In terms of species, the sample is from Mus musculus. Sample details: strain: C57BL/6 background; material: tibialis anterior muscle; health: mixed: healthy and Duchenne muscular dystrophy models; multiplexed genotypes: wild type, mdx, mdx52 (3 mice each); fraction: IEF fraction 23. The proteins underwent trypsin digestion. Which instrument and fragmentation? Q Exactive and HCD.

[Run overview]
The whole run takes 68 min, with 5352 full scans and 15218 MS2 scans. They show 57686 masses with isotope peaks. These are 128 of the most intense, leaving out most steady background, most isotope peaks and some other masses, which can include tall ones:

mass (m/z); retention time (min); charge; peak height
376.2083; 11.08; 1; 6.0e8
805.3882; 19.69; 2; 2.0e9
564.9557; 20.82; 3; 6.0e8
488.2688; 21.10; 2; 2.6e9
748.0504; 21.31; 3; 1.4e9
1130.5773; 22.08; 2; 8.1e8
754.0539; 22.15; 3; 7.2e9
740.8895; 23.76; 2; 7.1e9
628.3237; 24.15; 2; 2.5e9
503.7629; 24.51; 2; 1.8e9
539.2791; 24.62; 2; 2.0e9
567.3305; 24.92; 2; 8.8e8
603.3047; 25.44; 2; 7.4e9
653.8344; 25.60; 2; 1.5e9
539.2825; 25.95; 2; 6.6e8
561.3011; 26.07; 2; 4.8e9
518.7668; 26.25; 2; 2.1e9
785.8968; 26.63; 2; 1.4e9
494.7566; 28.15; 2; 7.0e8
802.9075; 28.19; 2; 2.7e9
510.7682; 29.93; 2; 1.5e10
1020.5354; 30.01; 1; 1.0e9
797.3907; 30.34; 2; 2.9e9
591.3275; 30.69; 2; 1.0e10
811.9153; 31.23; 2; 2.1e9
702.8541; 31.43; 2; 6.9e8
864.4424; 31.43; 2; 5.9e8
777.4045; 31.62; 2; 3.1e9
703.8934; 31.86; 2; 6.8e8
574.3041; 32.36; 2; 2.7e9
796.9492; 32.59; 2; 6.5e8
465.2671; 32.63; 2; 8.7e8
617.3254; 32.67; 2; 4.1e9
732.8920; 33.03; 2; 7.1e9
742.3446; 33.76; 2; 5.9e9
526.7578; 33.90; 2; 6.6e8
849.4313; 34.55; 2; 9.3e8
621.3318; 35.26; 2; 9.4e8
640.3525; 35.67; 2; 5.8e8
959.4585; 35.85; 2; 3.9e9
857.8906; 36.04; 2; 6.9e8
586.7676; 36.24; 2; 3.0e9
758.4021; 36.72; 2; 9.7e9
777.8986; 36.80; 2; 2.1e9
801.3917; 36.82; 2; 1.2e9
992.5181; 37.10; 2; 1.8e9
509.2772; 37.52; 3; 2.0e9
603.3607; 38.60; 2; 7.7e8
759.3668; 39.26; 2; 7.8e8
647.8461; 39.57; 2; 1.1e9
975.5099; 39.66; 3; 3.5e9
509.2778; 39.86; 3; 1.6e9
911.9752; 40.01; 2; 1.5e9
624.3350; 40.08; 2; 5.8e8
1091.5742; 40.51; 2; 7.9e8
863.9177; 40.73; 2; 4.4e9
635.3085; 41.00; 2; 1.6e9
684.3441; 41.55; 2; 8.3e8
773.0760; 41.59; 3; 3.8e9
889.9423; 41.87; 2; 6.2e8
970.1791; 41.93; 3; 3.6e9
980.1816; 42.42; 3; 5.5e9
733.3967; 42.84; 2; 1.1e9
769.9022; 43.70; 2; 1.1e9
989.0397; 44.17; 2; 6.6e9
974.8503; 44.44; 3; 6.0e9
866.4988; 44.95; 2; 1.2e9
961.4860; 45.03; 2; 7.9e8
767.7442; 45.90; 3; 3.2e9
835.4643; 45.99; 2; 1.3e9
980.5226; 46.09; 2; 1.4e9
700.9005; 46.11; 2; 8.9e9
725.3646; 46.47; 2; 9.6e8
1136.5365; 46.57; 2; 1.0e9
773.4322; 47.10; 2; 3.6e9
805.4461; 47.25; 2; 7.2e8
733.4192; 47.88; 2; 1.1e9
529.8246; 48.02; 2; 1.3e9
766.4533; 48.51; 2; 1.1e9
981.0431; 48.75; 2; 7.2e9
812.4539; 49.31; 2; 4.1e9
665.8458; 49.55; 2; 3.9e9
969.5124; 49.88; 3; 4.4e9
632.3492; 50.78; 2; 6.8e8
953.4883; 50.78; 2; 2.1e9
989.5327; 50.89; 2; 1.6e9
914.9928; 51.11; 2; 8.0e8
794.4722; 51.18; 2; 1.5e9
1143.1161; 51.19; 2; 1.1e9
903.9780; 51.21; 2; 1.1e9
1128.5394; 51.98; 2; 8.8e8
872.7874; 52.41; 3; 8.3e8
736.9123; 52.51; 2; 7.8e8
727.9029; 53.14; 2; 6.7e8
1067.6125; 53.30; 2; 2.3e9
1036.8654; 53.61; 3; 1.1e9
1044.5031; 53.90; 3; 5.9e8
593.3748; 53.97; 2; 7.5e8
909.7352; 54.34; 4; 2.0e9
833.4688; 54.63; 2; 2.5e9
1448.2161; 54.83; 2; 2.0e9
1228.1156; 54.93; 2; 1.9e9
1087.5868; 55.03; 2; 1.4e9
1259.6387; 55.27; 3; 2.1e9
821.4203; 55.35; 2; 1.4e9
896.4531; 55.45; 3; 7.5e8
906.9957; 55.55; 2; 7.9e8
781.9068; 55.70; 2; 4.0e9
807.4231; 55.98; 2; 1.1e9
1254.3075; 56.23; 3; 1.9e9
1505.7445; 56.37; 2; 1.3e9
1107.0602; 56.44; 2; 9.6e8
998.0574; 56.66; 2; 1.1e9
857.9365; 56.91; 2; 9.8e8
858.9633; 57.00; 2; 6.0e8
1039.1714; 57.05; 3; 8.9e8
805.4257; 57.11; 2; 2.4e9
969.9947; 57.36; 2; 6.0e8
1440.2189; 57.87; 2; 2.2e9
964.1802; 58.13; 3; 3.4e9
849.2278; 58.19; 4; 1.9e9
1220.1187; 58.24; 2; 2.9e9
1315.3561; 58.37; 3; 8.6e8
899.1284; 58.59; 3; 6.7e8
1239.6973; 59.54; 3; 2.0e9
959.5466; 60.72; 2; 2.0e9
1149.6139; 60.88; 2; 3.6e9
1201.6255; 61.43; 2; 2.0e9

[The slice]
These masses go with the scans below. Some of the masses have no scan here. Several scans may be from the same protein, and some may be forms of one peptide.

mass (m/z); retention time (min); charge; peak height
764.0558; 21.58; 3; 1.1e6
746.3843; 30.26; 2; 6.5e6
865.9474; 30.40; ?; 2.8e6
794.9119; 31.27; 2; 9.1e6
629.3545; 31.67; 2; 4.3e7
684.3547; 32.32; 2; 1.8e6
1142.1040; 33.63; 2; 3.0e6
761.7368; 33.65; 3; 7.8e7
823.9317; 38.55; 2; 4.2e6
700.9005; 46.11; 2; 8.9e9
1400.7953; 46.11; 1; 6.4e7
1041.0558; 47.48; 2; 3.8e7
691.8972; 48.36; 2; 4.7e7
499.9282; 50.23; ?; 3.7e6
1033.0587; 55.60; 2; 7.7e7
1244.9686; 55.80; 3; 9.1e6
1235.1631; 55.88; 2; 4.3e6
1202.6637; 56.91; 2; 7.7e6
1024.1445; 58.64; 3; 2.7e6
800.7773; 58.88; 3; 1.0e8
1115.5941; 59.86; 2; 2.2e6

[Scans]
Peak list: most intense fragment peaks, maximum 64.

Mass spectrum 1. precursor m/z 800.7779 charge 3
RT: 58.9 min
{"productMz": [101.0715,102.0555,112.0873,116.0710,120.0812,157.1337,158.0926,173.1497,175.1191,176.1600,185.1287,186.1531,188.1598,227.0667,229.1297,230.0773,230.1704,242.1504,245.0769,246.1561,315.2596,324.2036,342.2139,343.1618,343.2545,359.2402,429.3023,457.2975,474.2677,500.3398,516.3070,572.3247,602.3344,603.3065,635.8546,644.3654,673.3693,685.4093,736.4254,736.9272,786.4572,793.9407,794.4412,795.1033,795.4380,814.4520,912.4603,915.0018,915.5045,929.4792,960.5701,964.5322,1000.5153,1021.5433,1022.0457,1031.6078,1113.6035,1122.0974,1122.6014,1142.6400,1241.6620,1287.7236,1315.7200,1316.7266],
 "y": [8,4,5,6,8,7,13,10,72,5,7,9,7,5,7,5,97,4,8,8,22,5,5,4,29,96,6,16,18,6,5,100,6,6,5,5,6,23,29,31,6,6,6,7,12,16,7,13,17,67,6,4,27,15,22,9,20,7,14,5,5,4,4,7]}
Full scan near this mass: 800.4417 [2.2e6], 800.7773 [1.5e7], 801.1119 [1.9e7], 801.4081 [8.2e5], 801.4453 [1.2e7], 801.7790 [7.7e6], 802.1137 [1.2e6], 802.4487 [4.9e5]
Hits:
* [TMT6plex]-LNDLEDALQQAK[TMT6plex]EDLAR (0.99)
Protein: Keratin, type II cytoskeletal 1 (KRT1, P04264, Homo sapiens) (or a close relative), a common contaminant
Peak labels: b3 572.3247, tag ion 230.1704, y3 359.2402, y1 175.1191, b6 929.4792, y11²⁺ isotope 736.9272, b1 343.2545, y11²⁺ 736.4254, b7 1000.5153, b4 685.4093, b14²⁺ isotope 1022.0457, a1 315.2596, b8 1113.6035, y4 474.2677, y14²⁺ isotope 915.5045, b2 457.2975, b5 814.4520, b14²⁺ 1021.5433, y14²⁺ 915.0018, y1-NH3 158.0926, precursor-NH3³⁺ isotope 795.4380, y7 1031.6078, y2 246.1561, imm. Q 101.0715, internal ED 245.0769, internal AL-CO 157.1337, y2-NH3 229.1297, precursor-NH3³⁺ 795.1033, internal AL 185.1287, b6-NH3 912.4603, a2 429.3023, y6 960.5701, y12²⁺ isotope 794.4412, internal AK[TMT6plex]ED 673.3693, a5 786.4572, internal K[TMT6plex]ED 602.3344, y5 603.3065, y12²⁺ 793.9407, imm. R-NH3 112.0873, y9²⁺ 644.3654, y9-NH3²⁺ 635.8546, b9 1241.6620, y3-NH3 342.2139, y8-NH3 1142.6400, y7²⁺ 516.3070, internal ED-H2O 227.0667, internal ND 230.0773, y9 1287.7236, internal NDL 343.1618, imm. E 102.0555, internal LQ 242.1504

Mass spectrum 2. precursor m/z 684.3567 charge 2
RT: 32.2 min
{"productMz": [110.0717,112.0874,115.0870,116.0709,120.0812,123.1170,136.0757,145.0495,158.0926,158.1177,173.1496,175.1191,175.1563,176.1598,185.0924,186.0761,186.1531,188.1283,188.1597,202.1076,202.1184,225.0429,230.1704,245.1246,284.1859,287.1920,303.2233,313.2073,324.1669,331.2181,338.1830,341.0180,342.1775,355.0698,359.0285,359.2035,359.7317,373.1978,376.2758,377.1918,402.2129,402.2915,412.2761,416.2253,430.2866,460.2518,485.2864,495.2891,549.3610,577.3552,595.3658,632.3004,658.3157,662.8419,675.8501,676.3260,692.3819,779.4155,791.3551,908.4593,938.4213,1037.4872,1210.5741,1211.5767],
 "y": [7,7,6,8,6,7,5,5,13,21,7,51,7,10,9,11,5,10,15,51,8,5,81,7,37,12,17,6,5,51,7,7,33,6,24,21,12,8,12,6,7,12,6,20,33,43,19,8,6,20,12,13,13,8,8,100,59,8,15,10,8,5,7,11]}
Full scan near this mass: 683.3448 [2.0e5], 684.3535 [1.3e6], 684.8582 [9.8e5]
Hits:
* [TMT6plex]-TVFN[Deamidated]SETPSR (0.99)
Protein: Target of Myb1 membrane trafficking protein (Tom1, O88746)
Peak labels: y6 676.3260, tag ion 230.1704, b4 692.3819, b1 331.2181, y1 175.1191, y4 460.2518, y3-NH3 342.1775, b2 430.2866, y3 359.2035, b3 577.3552, a1 303.2233, y7 791.3551, y6-H2O 658.3157, y1-NH3 158.0926, a2 402.2915, b6 908.4593, internal PS 185.0924, b5 779.4155, y8 938.4213, imm. R-NH3 112.0874, y2-NH3 245.1246, b2-H2O 412.2761, a3 549.3610, imm. F 120.0812, y9 1037.4872

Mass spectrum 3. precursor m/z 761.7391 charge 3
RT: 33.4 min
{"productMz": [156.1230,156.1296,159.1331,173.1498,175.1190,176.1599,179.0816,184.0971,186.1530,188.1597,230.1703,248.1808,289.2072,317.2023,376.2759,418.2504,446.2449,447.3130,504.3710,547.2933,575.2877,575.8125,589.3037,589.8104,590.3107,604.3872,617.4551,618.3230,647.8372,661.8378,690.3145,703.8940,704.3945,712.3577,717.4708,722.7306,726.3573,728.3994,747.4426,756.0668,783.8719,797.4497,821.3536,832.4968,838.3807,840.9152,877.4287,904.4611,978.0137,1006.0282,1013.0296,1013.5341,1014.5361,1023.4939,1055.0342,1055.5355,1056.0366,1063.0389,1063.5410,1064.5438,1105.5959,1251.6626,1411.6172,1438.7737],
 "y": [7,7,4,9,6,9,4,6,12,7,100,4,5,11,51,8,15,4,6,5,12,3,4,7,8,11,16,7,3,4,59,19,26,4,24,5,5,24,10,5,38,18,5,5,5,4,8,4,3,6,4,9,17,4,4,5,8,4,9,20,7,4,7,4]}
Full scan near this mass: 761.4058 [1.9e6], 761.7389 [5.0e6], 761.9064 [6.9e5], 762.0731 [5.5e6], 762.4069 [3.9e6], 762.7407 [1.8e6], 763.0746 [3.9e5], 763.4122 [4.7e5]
Hits:
* [TMT6plex]-SEEDMK[TMT6plex]GSEDLK[Succinyl]K[TMT6plex] (0.90)
Protein: Myoglobin (Mb, P04247)
Peak labels: tag ion 230.1703, b4 690.3145, y1 376.2759, b10²⁺ 783.8719, y3 717.4708, y9²⁺ 797.4497, b2 446.2449, b3 575.2877, b1 317.2023, y2 604.3872, b6²⁺ isotope 590.3107, a2 418.2504, b7²⁺ 618.3230, y7 1105.5959, b6²⁺ 589.8104, b5 821.3536, a1 289.2072, y4 832.4968, a3 547.2933, b9²⁺ 726.3573, precursor-NH3³⁺ 756.0668, b8²⁺ 661.8378

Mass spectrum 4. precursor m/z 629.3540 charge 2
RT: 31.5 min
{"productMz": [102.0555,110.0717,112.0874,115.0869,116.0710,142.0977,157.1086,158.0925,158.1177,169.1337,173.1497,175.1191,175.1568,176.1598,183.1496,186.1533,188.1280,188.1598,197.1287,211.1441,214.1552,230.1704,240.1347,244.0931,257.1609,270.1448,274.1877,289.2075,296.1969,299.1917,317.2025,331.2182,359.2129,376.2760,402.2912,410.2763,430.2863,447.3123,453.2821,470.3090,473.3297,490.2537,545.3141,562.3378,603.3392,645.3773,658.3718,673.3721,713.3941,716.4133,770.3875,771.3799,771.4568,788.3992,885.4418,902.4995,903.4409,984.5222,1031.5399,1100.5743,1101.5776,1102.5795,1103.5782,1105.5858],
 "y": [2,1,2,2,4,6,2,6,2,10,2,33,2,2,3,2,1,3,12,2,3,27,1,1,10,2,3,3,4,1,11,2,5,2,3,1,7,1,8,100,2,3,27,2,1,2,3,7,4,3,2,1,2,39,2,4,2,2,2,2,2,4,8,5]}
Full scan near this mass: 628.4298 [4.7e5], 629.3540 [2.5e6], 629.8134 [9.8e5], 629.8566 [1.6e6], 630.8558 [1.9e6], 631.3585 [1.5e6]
Hits:
* [TMT6plex]-SLDQDPVVR (0.99)
Protein: Heat shock protein 105 kDa (Hsph1, Q61699)
Peak labels: y4 470.3090, b5 788.3992, y1 175.1191, tag ion 230.1704, b3 545.3141, internal PV 197.1287, b1 317.2025, y2-NH3 257.1609, internal PV-CO 169.1337, y4-NH3 453.2821, b2 430.2863, b4 673.3721, y1-NH3 158.0925, internal PVV 296.1969, y6 713.3941, a1 289.2075, a2 402.2912, y2 274.1877, imm. R-NH3 112.0874, b7 984.5222, b5-H2O 770.3875, y1-H2O 157.1086, a4 645.3773, b5-NH3 771.3799, internal DQ 244.0931

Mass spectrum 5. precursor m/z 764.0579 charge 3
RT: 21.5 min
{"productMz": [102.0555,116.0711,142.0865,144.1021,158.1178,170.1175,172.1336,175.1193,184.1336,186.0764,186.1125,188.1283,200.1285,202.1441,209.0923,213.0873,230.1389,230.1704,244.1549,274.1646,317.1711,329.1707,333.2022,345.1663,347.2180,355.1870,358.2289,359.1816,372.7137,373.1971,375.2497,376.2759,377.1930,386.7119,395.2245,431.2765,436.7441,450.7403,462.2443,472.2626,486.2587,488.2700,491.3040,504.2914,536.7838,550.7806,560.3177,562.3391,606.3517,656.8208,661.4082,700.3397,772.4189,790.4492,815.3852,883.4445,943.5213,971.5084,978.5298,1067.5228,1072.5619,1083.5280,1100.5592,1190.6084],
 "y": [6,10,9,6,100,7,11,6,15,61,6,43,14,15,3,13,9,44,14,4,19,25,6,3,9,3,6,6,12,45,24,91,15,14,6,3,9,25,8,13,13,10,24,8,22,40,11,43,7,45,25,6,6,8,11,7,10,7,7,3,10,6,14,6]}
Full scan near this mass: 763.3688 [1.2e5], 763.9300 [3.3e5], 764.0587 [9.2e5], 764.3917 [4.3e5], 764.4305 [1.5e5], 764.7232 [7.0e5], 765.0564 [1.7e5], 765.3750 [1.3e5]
Hits:
* [TMT6plex]-QREEQAEPDSTEVADK[TMT6plex] (0.75)
Peak labels: y1 376.2759, b9²⁺ 656.8208, tag ion 230.1704, y3 562.3391, b7²⁺ 550.7806, y4 661.4082, b5²⁺ 450.7403, y2 491.3040, b4²⁺ 386.7119, b7 1100.5592, b6²⁺ 486.2587, b12²⁺ 815.3852, a7 1072.5619, a6 943.5213, y5 790.4492, b5-NH3 883.4445, y7 978.5298, b6 971.5084, y9 1190.6084, b4 772.4189, imm. E 102.0555, b7-NH3 1083.5280, b10²⁺ 700.3397, b1 358.2289

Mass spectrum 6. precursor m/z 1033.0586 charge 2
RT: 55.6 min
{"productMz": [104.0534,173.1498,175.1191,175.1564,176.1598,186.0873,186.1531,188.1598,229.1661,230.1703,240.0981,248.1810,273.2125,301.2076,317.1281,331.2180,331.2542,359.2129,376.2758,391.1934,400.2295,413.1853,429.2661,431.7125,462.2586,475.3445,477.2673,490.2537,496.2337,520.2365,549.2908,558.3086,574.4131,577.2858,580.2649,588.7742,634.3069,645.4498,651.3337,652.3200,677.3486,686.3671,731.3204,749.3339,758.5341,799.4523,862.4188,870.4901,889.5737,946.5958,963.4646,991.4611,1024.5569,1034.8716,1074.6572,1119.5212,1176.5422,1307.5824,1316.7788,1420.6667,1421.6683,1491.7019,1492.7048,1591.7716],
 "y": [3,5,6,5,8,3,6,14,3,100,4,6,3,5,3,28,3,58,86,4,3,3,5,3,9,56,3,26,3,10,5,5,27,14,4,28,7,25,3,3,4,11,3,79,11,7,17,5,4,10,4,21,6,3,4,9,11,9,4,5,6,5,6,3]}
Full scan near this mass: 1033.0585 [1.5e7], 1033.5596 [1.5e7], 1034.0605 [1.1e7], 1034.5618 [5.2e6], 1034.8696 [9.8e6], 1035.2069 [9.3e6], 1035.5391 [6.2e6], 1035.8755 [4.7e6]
Hits:
* [TMT6plex]-EMSGDLEQGMLAVVK[TMT6plex] (0.99)
Protein: Annexin A11 (Anxa11, P97384)
Peak labels: tag ion 230.1703, y1 376.2758, b5 749.3339, b1 359.2129, y2 475.3445, a1 331.2180, y3 574.4131, b2 490.2537, y4 645.4498, b7 991.4611, b6 862.4188, b3 577.2858, b9 1176.5422, y5 758.5341, y7 946.5958, b8 1119.5212, a2 462.2586, b10 1307.5824, b4 634.3069, b11 isotope 1421.6683, b12 isotope 1492.7048, a3 549.2908, b12 1491.7019, b11 1420.6667, y10 1316.7788, y8 1074.6572, y6 889.5737, a7 963.4646, imm. M 104.0534, internal QG 186.0873, b5-H2O 731.3204, internal QGM 317.1281

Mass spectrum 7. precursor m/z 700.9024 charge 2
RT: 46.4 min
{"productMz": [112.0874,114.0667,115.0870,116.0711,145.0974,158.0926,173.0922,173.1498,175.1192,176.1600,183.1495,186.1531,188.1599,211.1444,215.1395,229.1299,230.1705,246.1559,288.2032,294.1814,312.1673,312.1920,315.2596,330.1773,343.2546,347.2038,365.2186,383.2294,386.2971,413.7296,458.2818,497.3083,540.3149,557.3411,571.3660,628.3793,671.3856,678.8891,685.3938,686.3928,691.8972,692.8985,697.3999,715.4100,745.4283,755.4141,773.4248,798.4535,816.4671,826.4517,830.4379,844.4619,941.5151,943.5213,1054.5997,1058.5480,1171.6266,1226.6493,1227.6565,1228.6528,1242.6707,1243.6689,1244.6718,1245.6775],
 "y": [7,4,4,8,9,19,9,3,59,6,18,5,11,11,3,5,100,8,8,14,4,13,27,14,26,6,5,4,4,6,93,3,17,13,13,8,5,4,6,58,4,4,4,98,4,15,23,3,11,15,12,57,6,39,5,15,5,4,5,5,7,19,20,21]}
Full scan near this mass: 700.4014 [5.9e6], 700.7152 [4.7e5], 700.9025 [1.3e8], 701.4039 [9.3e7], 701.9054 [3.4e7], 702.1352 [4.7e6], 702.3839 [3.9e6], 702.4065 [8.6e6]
Hits:
* [TMT6plex]-LDIDSAPITAR (0.99)
Protein: Pyruvate kinase PKM (Pkm, P52480)
Peak labels: tag ion 230.1705, y7 715.4100, b2 458.2818, y1 175.1192, b4 686.3928, b6 844.4619, y9 943.5213, a1 315.2596, b1 343.2546, b5 773.4248, y1-NH3 158.0926, internal PI-CO 183.1495, y5-NH3 540.3149, y10 1058.5480, b6-H2O 826.4517, b5-H2O 755.4141, y3-NH3 330.1773, internal PIT-H2O 294.1814, b3 571.3660, y5 557.3411, internal PIT 312.1920, y8 830.4379, a6 816.4671, internal PI 211.1444, internal TA-CO 145.0974, internal TA 173.0922, y6 628.3793, y2 246.1559, imm. R-NH3 112.0874, b7 941.5151, y3 347.2038, y2-NH3 229.1299, b8 1054.5997, a5 745.4283, precursor-H2O²⁺ 691.8972, internal APIT 383.2294, y7-H2O 697.3999, internal IT 215.1395

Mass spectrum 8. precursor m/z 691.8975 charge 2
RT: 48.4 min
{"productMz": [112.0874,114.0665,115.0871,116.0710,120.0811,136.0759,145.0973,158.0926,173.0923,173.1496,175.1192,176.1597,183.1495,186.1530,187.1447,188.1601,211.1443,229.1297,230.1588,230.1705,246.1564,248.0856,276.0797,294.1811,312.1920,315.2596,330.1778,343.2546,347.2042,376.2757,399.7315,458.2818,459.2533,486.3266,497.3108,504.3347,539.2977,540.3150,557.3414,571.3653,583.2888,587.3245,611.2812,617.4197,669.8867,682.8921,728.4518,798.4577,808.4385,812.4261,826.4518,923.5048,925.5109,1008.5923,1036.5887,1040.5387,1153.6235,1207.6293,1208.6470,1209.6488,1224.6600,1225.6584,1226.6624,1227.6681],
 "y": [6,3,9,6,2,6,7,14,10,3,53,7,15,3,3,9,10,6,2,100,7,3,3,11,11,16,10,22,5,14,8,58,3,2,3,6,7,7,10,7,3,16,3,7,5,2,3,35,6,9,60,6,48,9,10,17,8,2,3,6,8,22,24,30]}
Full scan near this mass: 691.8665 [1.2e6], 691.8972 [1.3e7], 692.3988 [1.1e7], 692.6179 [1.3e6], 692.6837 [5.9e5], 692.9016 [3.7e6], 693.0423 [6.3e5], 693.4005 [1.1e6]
Against scan 7, this peptide measures about 18.01 Da lighter. Recurring here: that scan's b1, b2, b3, y1, y2, y3 and y5. Shifted by that mass: that scan's b6 to 826.4518, b7 to 923.5048, b8 to 1036.5887, y8 to 812.4261, y9 to 925.5109.
Hits:
* [TMT6plex]-LDID[Dehydrated]SAPITAR (0.65)
* [TMT6plex]-LDIDS[Dehydrated]APITAR (0.25)
Protein: Pyruvate kinase PKM (Pkm, P52480)
Peak labels (best match): tag ion 230.1705, b6 826.4518, b2 458.2818, y1 175.1192, y9 925.5109, a6 798.4577, b1 343.2546, y10 1040.5387, a1 315.2596, internal PI-CO 183.1495, y1-NH3 158.0926, internal PIT-H2O 294.1811, internal PIT 312.1920, internal PI 211.1443, b8 1036.5887, internal TA 173.0923, y3-NH3 330.1778, y5 557.3414, a8 1008.5923, y8 812.4261, y2 246.1564, y5-NH3 540.3150, internal TA-CO 145.0973, b3 571.3653, b6-H2O 808.4385, b7 923.5048, y2-NH3 229.1297, imm. R-NH3 112.0874, y3 347.2042, precursor-H2O²⁺ 682.8921

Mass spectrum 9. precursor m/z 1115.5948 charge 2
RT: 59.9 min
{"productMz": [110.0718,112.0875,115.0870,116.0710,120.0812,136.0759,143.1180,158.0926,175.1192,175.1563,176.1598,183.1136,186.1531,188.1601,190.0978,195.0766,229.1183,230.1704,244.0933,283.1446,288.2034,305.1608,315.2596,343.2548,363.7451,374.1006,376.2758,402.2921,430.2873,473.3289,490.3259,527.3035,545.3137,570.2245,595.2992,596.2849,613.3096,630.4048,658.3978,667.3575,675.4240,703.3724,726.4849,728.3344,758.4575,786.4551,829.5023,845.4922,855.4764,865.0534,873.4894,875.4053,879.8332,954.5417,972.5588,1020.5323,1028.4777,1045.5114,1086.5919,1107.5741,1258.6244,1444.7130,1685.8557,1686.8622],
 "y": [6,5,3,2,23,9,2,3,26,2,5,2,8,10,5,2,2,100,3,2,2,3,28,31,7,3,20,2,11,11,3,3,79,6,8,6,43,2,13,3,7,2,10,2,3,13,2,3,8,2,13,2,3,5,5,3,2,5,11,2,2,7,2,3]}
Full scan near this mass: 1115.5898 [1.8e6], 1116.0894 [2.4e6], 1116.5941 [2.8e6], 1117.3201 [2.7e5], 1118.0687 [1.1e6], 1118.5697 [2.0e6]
Hits:
* [TMT6plex]-LSDLQSVNVGLFDQYFR (0.99)
Protein: Nischarin (Nisch, Q80TM9)
Peak labels: tag ion 230.1704, b3 545.3137, y4 613.3096, b1 343.2548, a1 315.2596, y1 175.1192, imm. F 120.0812, b6 873.4894, b5 786.4551, b4 658.3978, b8 1086.5919, b2 430.2873, imm. Y 136.0759, b6-H2O 855.4764, y4-H2O 595.2992, y12 1444.7130, y4-NH3 596.2849, y8 1045.5114, b7-H2O 954.5417, b7 972.5588, imm. R-NH3 112.0875, internal DQ 244.0933, y2-NH3 305.1608, y1-NH3 158.0926, y14 isotope 1686.8622, a6 845.4922, a5 758.4575, b3-H2O 527.3035, y14 1685.8557, a2 402.2921, internal DL 229.1183, y6 875.4053, y10 1258.6244, a4 630.4048, y5 728.3344, y8-NH3 1028.4777

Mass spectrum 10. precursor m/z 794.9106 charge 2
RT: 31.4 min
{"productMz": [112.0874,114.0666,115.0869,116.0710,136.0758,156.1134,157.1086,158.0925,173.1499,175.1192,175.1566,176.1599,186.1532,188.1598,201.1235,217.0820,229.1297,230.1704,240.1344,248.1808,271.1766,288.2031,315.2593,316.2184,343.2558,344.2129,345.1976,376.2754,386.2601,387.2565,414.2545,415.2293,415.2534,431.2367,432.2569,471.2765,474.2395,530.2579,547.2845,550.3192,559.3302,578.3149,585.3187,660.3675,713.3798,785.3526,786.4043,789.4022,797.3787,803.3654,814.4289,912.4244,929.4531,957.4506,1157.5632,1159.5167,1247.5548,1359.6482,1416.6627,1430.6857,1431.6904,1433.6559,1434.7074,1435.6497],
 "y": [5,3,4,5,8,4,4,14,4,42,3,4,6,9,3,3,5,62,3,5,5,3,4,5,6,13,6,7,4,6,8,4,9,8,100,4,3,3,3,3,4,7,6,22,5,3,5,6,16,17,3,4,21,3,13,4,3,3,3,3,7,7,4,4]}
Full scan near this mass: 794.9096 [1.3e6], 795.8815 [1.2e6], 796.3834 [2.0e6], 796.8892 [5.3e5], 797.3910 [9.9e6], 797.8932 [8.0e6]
Hits:
* [TMT6plex]-PSGNQTDLDGSLR (0.99)
Protein: Leiomodin-3 (Lmod3, E9QA62)
Peak labels: y4 432.2569, tag ion 230.1704, y1 175.1192, y6 660.3675, b7 929.4531, y1-NH3 158.0925, b9 1157.5632, b2 414.2545, b4 585.3187, y2-NH3 271.1766, imm. R-NH3 112.0874, b5 713.3798, precursor-NH3²⁺ 786.4043, b3 471.2765, a2 386.2601, b7-NH3 912.4244, y4-NH3 415.2293, y1-H2O 157.1086, internal SL 201.1235, y2 288.2031, b6 814.4289, y5-NH3 530.2579, internal TD 217.0820, y5 547.2845

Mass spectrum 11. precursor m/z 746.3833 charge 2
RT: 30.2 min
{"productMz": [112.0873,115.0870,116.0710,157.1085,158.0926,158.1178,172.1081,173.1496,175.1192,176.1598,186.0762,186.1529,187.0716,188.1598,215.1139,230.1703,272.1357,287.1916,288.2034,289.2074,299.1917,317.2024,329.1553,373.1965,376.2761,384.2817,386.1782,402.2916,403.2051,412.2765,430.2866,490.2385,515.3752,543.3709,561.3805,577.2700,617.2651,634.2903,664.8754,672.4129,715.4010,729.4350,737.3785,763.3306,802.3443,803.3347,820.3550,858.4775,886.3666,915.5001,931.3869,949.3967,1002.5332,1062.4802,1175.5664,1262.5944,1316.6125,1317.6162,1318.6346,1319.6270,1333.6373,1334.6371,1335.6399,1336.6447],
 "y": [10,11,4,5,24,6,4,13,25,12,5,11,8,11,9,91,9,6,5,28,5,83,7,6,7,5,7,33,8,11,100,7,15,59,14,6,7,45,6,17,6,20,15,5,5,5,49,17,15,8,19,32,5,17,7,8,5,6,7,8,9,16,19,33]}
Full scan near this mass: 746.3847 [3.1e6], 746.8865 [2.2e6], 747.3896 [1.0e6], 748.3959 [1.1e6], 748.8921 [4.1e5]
Hits:
* [TMT6plex]-SLLEGEGSSGGGGR (0.99)
Protein: Keratin, type I cytoskeletal 10 (KRT10, P13645, Homo sapiens) (or a close relative), a common contaminant
Peak labels: b2 430.2866, tag ion 230.1703, b1 317.2024, b3 543.3709, y10 820.3550, y8 634.2903, a2 402.2916, y11 949.3967, a1 289.2074, y1 175.1192, y1-NH3 158.0926, b5 729.4350, y11-H2O 931.3869, b6 858.4775, y12 1062.4802, b4 672.4129, precursor-H2O²⁺ 737.3785, a3 515.3752, b2-H2O 412.2765, imm. R-NH3 112.0873, y2-NH3 215.1139, y3-NH3 272.1357, b7 915.5001, internal EG 187.0716, y5 403.2051, y5-NH3 386.1782, y4-NH3 329.1553, y8-NH3 617.2651, y13 1175.5664, y6 490.2385, y7 577.2700, y10-NH3 803.3347, b8 1002.5332, y1-H2O 157.1085, y9 763.3306, y10-H2O 802.3443

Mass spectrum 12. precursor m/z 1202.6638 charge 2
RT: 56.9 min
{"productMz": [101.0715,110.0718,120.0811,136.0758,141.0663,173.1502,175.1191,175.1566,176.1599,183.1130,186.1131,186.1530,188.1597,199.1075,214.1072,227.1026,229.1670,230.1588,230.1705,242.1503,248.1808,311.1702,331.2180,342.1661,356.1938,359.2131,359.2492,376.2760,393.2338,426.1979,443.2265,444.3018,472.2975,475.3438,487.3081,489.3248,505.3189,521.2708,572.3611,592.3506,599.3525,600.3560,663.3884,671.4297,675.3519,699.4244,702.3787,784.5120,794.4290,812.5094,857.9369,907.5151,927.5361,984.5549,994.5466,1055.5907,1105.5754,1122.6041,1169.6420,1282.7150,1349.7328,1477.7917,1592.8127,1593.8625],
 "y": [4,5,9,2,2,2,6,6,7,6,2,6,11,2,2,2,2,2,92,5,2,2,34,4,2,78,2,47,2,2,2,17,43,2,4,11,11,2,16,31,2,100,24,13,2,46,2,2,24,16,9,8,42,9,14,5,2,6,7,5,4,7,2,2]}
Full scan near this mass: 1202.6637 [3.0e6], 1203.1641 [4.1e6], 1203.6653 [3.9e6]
Hits:
* [TMT6plex]-ELQVLDGANIQSIMASEK[TMT6plex] (0.99)
Protein: Exocyst complex component 1 (Exoc1, Q8R3S6)
Peak labels: b3 600.3560, tag ion 230.1705, b1 359.2131, y1 376.2760, b4 699.4244, b2 472.2975, b6 927.5361, a1 331.2180, y3 592.3506, y5 794.4290, y4 663.3884, a2 444.3018, a3 572.3611, b5 812.5094, y7 994.5466, a4 671.4297, y2 505.3189, b7 984.5549, y6 907.5151, b9 1169.6420, y12 1477.7917, y8 1122.6041, internal LQ 242.1503, b8 1055.5907, b10 1282.7150, imm. Q 101.0715, y10 1349.7328, y2-H2O 487.3081, y13 1592.8127, y8-NH3 1105.5754, a5 784.5120, y1-NH3 359.2492, internal NIQ 356.1938, internal NIQS 443.2265, b13-NH3 1593.8625, y11-NH3²⁺ 702.3787

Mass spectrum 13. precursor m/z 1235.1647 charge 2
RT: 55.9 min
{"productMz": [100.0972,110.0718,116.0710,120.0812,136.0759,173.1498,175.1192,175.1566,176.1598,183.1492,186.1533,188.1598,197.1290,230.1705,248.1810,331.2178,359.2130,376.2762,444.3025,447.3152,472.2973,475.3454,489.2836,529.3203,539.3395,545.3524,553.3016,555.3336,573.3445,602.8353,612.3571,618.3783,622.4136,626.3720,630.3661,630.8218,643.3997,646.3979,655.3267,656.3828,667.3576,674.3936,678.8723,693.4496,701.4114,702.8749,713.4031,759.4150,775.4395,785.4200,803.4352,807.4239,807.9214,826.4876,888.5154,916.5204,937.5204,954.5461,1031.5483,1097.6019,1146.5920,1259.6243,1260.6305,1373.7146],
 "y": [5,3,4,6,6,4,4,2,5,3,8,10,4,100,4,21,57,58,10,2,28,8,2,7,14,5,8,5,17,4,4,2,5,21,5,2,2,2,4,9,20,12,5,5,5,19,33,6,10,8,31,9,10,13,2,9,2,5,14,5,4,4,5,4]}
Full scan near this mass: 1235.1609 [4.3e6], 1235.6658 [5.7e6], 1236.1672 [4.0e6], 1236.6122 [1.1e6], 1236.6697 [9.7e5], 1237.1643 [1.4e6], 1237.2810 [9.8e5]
Hits:
* [TMT6plex]-ELTTEIDNNIE[Methyl]QISSYK[TMT6plex] (0.90)
Protein: Keratin, type I cytoskeletal 10 (KRT10, P13645, Homo sapiens) (or a close relative), a common contaminant
Peak labels: tag ion 230.1705, y1 376.2762, b1 359.2130, y4 713.4031, b5 803.4352, b2 472.2973, a1 331.2178, y3 626.3720, b3 573.3445, y2 539.3395, b7 1031.5483, y5 826.4876, b4 674.3936, a5 775.4395, a2 444.3025, b4-H2O 656.3828, b6 916.5204, b5-H2O 785.4200, imm. Y 136.0759, b9 isotope 1260.6305, y6 954.5461, y7 1097.6019, a3 545.3524, b3-H2O 555.3336, b9 1259.6243, y6-NH3 937.5204, a4 646.3979

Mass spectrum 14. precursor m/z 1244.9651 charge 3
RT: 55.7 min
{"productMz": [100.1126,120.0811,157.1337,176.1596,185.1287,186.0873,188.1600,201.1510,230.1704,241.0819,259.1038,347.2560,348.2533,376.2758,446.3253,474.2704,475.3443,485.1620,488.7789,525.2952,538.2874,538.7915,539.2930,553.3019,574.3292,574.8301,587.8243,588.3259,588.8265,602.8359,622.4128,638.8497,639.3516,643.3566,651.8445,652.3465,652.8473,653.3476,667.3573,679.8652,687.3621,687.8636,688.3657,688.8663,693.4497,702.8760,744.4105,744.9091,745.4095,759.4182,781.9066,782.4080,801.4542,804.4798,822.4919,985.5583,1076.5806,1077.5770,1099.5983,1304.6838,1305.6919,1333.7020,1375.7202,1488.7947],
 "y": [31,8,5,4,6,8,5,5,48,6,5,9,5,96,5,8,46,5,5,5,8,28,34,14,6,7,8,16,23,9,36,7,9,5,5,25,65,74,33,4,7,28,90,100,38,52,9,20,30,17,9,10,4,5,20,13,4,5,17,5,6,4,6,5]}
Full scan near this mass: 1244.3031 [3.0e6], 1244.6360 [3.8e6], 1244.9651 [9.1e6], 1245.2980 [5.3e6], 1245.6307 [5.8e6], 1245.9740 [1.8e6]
Hits:
* [TMT6plex]-MK[TMT6plex]EEEAEALLAGQEDSNGC[Carbamidomethyl]INYEAFVK[TMT6plex] (0.75)
Peak labels: b8²⁺ 688.8663, y1 376.2758, b7²⁺ 653.3476, tag ion 230.1704, y2 475.3443, y4 693.4497, y3 622.4128, b9²⁺ 745.4095, b6²⁺ 588.8265, y5 822.4919, y7 1099.5983, b5²⁺ 553.3019, y6 985.5583, imm. F 120.0811, internal GQ 186.0873, internal AL 185.1287, y5-H2O 804.4798, internal SNG 259.1038, b4²⁺ 488.7789, internal AL-CO 157.1337

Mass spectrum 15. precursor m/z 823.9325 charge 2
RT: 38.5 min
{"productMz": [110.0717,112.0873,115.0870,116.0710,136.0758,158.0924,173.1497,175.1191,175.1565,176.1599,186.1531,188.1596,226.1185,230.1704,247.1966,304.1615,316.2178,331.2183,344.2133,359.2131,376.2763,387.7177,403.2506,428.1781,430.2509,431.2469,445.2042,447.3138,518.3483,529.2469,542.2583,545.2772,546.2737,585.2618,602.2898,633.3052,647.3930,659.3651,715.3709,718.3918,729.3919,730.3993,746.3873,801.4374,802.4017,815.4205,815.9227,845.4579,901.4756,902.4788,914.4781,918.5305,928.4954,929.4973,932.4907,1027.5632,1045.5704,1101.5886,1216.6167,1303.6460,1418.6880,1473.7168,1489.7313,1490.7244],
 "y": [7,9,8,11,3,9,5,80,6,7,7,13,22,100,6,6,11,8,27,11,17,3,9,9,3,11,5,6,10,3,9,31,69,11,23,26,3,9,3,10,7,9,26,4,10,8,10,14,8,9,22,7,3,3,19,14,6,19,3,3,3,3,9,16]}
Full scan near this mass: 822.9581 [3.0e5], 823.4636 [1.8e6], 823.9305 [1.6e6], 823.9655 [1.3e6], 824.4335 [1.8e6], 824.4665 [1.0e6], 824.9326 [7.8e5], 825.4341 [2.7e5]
Hits:
* [TMT6plex]-NSDSIVSLPQSDR (0.99)
Protein: CLIP-associating protein 1 (Clasp1, Q80TV8)
Peak labels: tag ion 230.1704, y1 175.1191, b3 546.2737, b1 344.2133, b5 746.3873, b4 633.3052, y5 602.2898, b7-H2O 914.4781, internal PQ 226.1185, b7 932.4907, y10 1101.5886, b6 845.4579, b8-H2O 1027.5632, a1 316.2178, b2 431.2469, y5-NH3 585.2618, y7 802.4017, a5 718.3918, precursor-NH3²⁺ isotope 815.9227, y8 isotope 902.4788, y1-NH3 158.0924, a2 403.2506, imm. R-NH3 112.0873, internal PQSD 428.1781, y8 901.4756, precursor-NH3²⁺ 815.4205, b8 1045.5704, y11 1216.6167, y12 1303.6460, y6 715.3709, b3-NH3 529.2469
Probably mixed in: [TMT6plex]-EADLAAQAEAAK[TMT6plex]/2 at m/z 823.46, with y1 376.2763, b2 430.2509, y2 447.3138, y3 518.3483, b3 545.2772, y4 647.3930, b7 928.4954

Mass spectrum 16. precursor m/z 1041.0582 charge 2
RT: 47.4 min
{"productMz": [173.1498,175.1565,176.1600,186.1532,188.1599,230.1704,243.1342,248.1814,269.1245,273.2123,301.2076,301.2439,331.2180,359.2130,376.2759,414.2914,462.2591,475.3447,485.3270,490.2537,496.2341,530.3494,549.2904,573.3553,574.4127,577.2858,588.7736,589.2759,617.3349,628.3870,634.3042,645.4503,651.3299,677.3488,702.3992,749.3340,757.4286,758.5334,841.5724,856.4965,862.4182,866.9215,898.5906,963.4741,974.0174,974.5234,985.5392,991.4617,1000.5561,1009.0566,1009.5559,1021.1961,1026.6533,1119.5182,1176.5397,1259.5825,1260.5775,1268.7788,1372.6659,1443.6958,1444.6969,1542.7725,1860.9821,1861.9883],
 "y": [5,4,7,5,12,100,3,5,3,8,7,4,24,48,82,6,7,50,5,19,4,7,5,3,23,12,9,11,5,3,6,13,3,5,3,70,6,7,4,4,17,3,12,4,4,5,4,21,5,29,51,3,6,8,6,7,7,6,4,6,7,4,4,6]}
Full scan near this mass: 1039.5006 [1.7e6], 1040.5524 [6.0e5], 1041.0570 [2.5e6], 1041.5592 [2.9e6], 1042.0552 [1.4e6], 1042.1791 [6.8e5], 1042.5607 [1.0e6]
Compared with scan 6, this peptide measures about 16.00 Da heavier. Recurring here: scan 6's b7, b8, b9, y1, y2, y3, y4 and y5.
Hits:
* [TMT6plex]-EMSGDLEQGM[Oxidation]LAVVK[TMT6plex] (0.99)
Protein: Annexin A11 (Anxa11, P97384)
Peak labels: tag ion 230.1704, y1 376.2759, b5 749.3340, precursor-CH4SO²⁺ isotope 1009.5559, y2 475.3447, b1 359.2130, precursor-CH4SO²⁺ 1009.0566, a1 331.2180, y3 574.4127, b7 991.4617, b2 490.2537, b6 862.4182, y4 645.4503, y7-CH4SO 898.5906, b3 577.2858, b8 1119.5182, y5 758.5334, b12-CH4SO isotope 1444.6969, b10-CH4SO isotope 1260.5775, b10-CH4SO 1259.5825, a2 462.2591, y10-CH4SO 1268.7788, y8-CH4SO 1026.6533, b12-CH4SO 1443.6958, b4 634.3042, b9 1176.5397, a3 549.2904, b13-CH4SO 1542.7725, b11-CH4SO 1372.6659, y6-CH4SO 841.5724, internal LE 243.1342

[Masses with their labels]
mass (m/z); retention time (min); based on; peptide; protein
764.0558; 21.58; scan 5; [TMT6plex]-QREEQAEPDSTEVADK[TMT6plex] (uncertain); -
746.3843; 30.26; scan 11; [TMT6plex]-SLLEGEGSSGGGGR; KRT10 of Homo sapiens (or a close relative), a contaminant
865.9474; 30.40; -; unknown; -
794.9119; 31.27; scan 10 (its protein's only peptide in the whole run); [TMT6plex]-PSGNQTDLDGSLR; Lmod3 (rests on one peptide)
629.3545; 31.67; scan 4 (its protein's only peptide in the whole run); [TMT6plex]-SLDQDPVVR; Hsph1 (rests on one peptide)
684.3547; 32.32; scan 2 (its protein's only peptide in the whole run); [TMT6plex]-TVFN[Deamidated]SETPSR; Tom1 (rests on one peptide)
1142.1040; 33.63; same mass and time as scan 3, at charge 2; [TMT6plex]-SEEDMK[TMT6plex]GSEDLK[Succinyl]K[TMT6plex]; Mb
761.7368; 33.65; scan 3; [TMT6plex]-SEEDMK[TMT6plex]GSEDLK[Succinyl]K[TMT6plex]; Mb
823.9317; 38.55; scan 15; [TMT6plex]-NSDSIVSLPQSDR; Clasp1
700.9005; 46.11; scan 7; [TMT6plex]-LDIDSAPITAR; Pkm
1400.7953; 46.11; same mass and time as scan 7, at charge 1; [TMT6plex]-LDIDSAPITAR; Pkm
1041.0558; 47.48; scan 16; [TMT6plex]-EMSGDLEQGM[Oxidation]LAVVK[TMT6plex]; Anxa11
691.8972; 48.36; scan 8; [TMT6plex]-LDID[Dehydrated]SAPITAR (site uncertain); Pkm
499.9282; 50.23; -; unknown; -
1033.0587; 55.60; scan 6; [TMT6plex]-EMSGDLEQGMLAVVK[TMT6plex]; Anxa11
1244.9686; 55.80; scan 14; [TMT6plex]-MK[TMT6plex]EEEAEALLAGQEDSNGC[Carbamidomethyl]INYEAFVK[TMT6plex] (uncertain); -
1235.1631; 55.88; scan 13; [TMT6plex]-ELTTEIDNNIE[Methyl]QISSYK[TMT6plex]; KRT10 of Homo sapiens (or a close relative), a contaminant
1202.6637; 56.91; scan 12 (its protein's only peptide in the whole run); [TMT6plex]-ELQVLDGANIQSIMASEK[TMT6plex]; Exoc1 (rests on one peptide)
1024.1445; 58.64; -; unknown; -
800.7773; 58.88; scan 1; [TMT6plex]-LNDLEDALQQAK[TMT6plex]EDLAR; KRT1 of Homo sapiens (or a close relative), a contaminant
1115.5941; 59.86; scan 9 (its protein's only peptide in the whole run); [TMT6plex]-LSDLQSVNVGLFDQYFR; Nisch (rests on one peptide)

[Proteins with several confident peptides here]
- Scans 11 and 13: 2 peptides of Keratin, type I cytoskeletal 10 (KRT10, P13645, Homo sapiens), a common contaminant. These scans cover residues 346-362 and 451-464 of its 584 residues.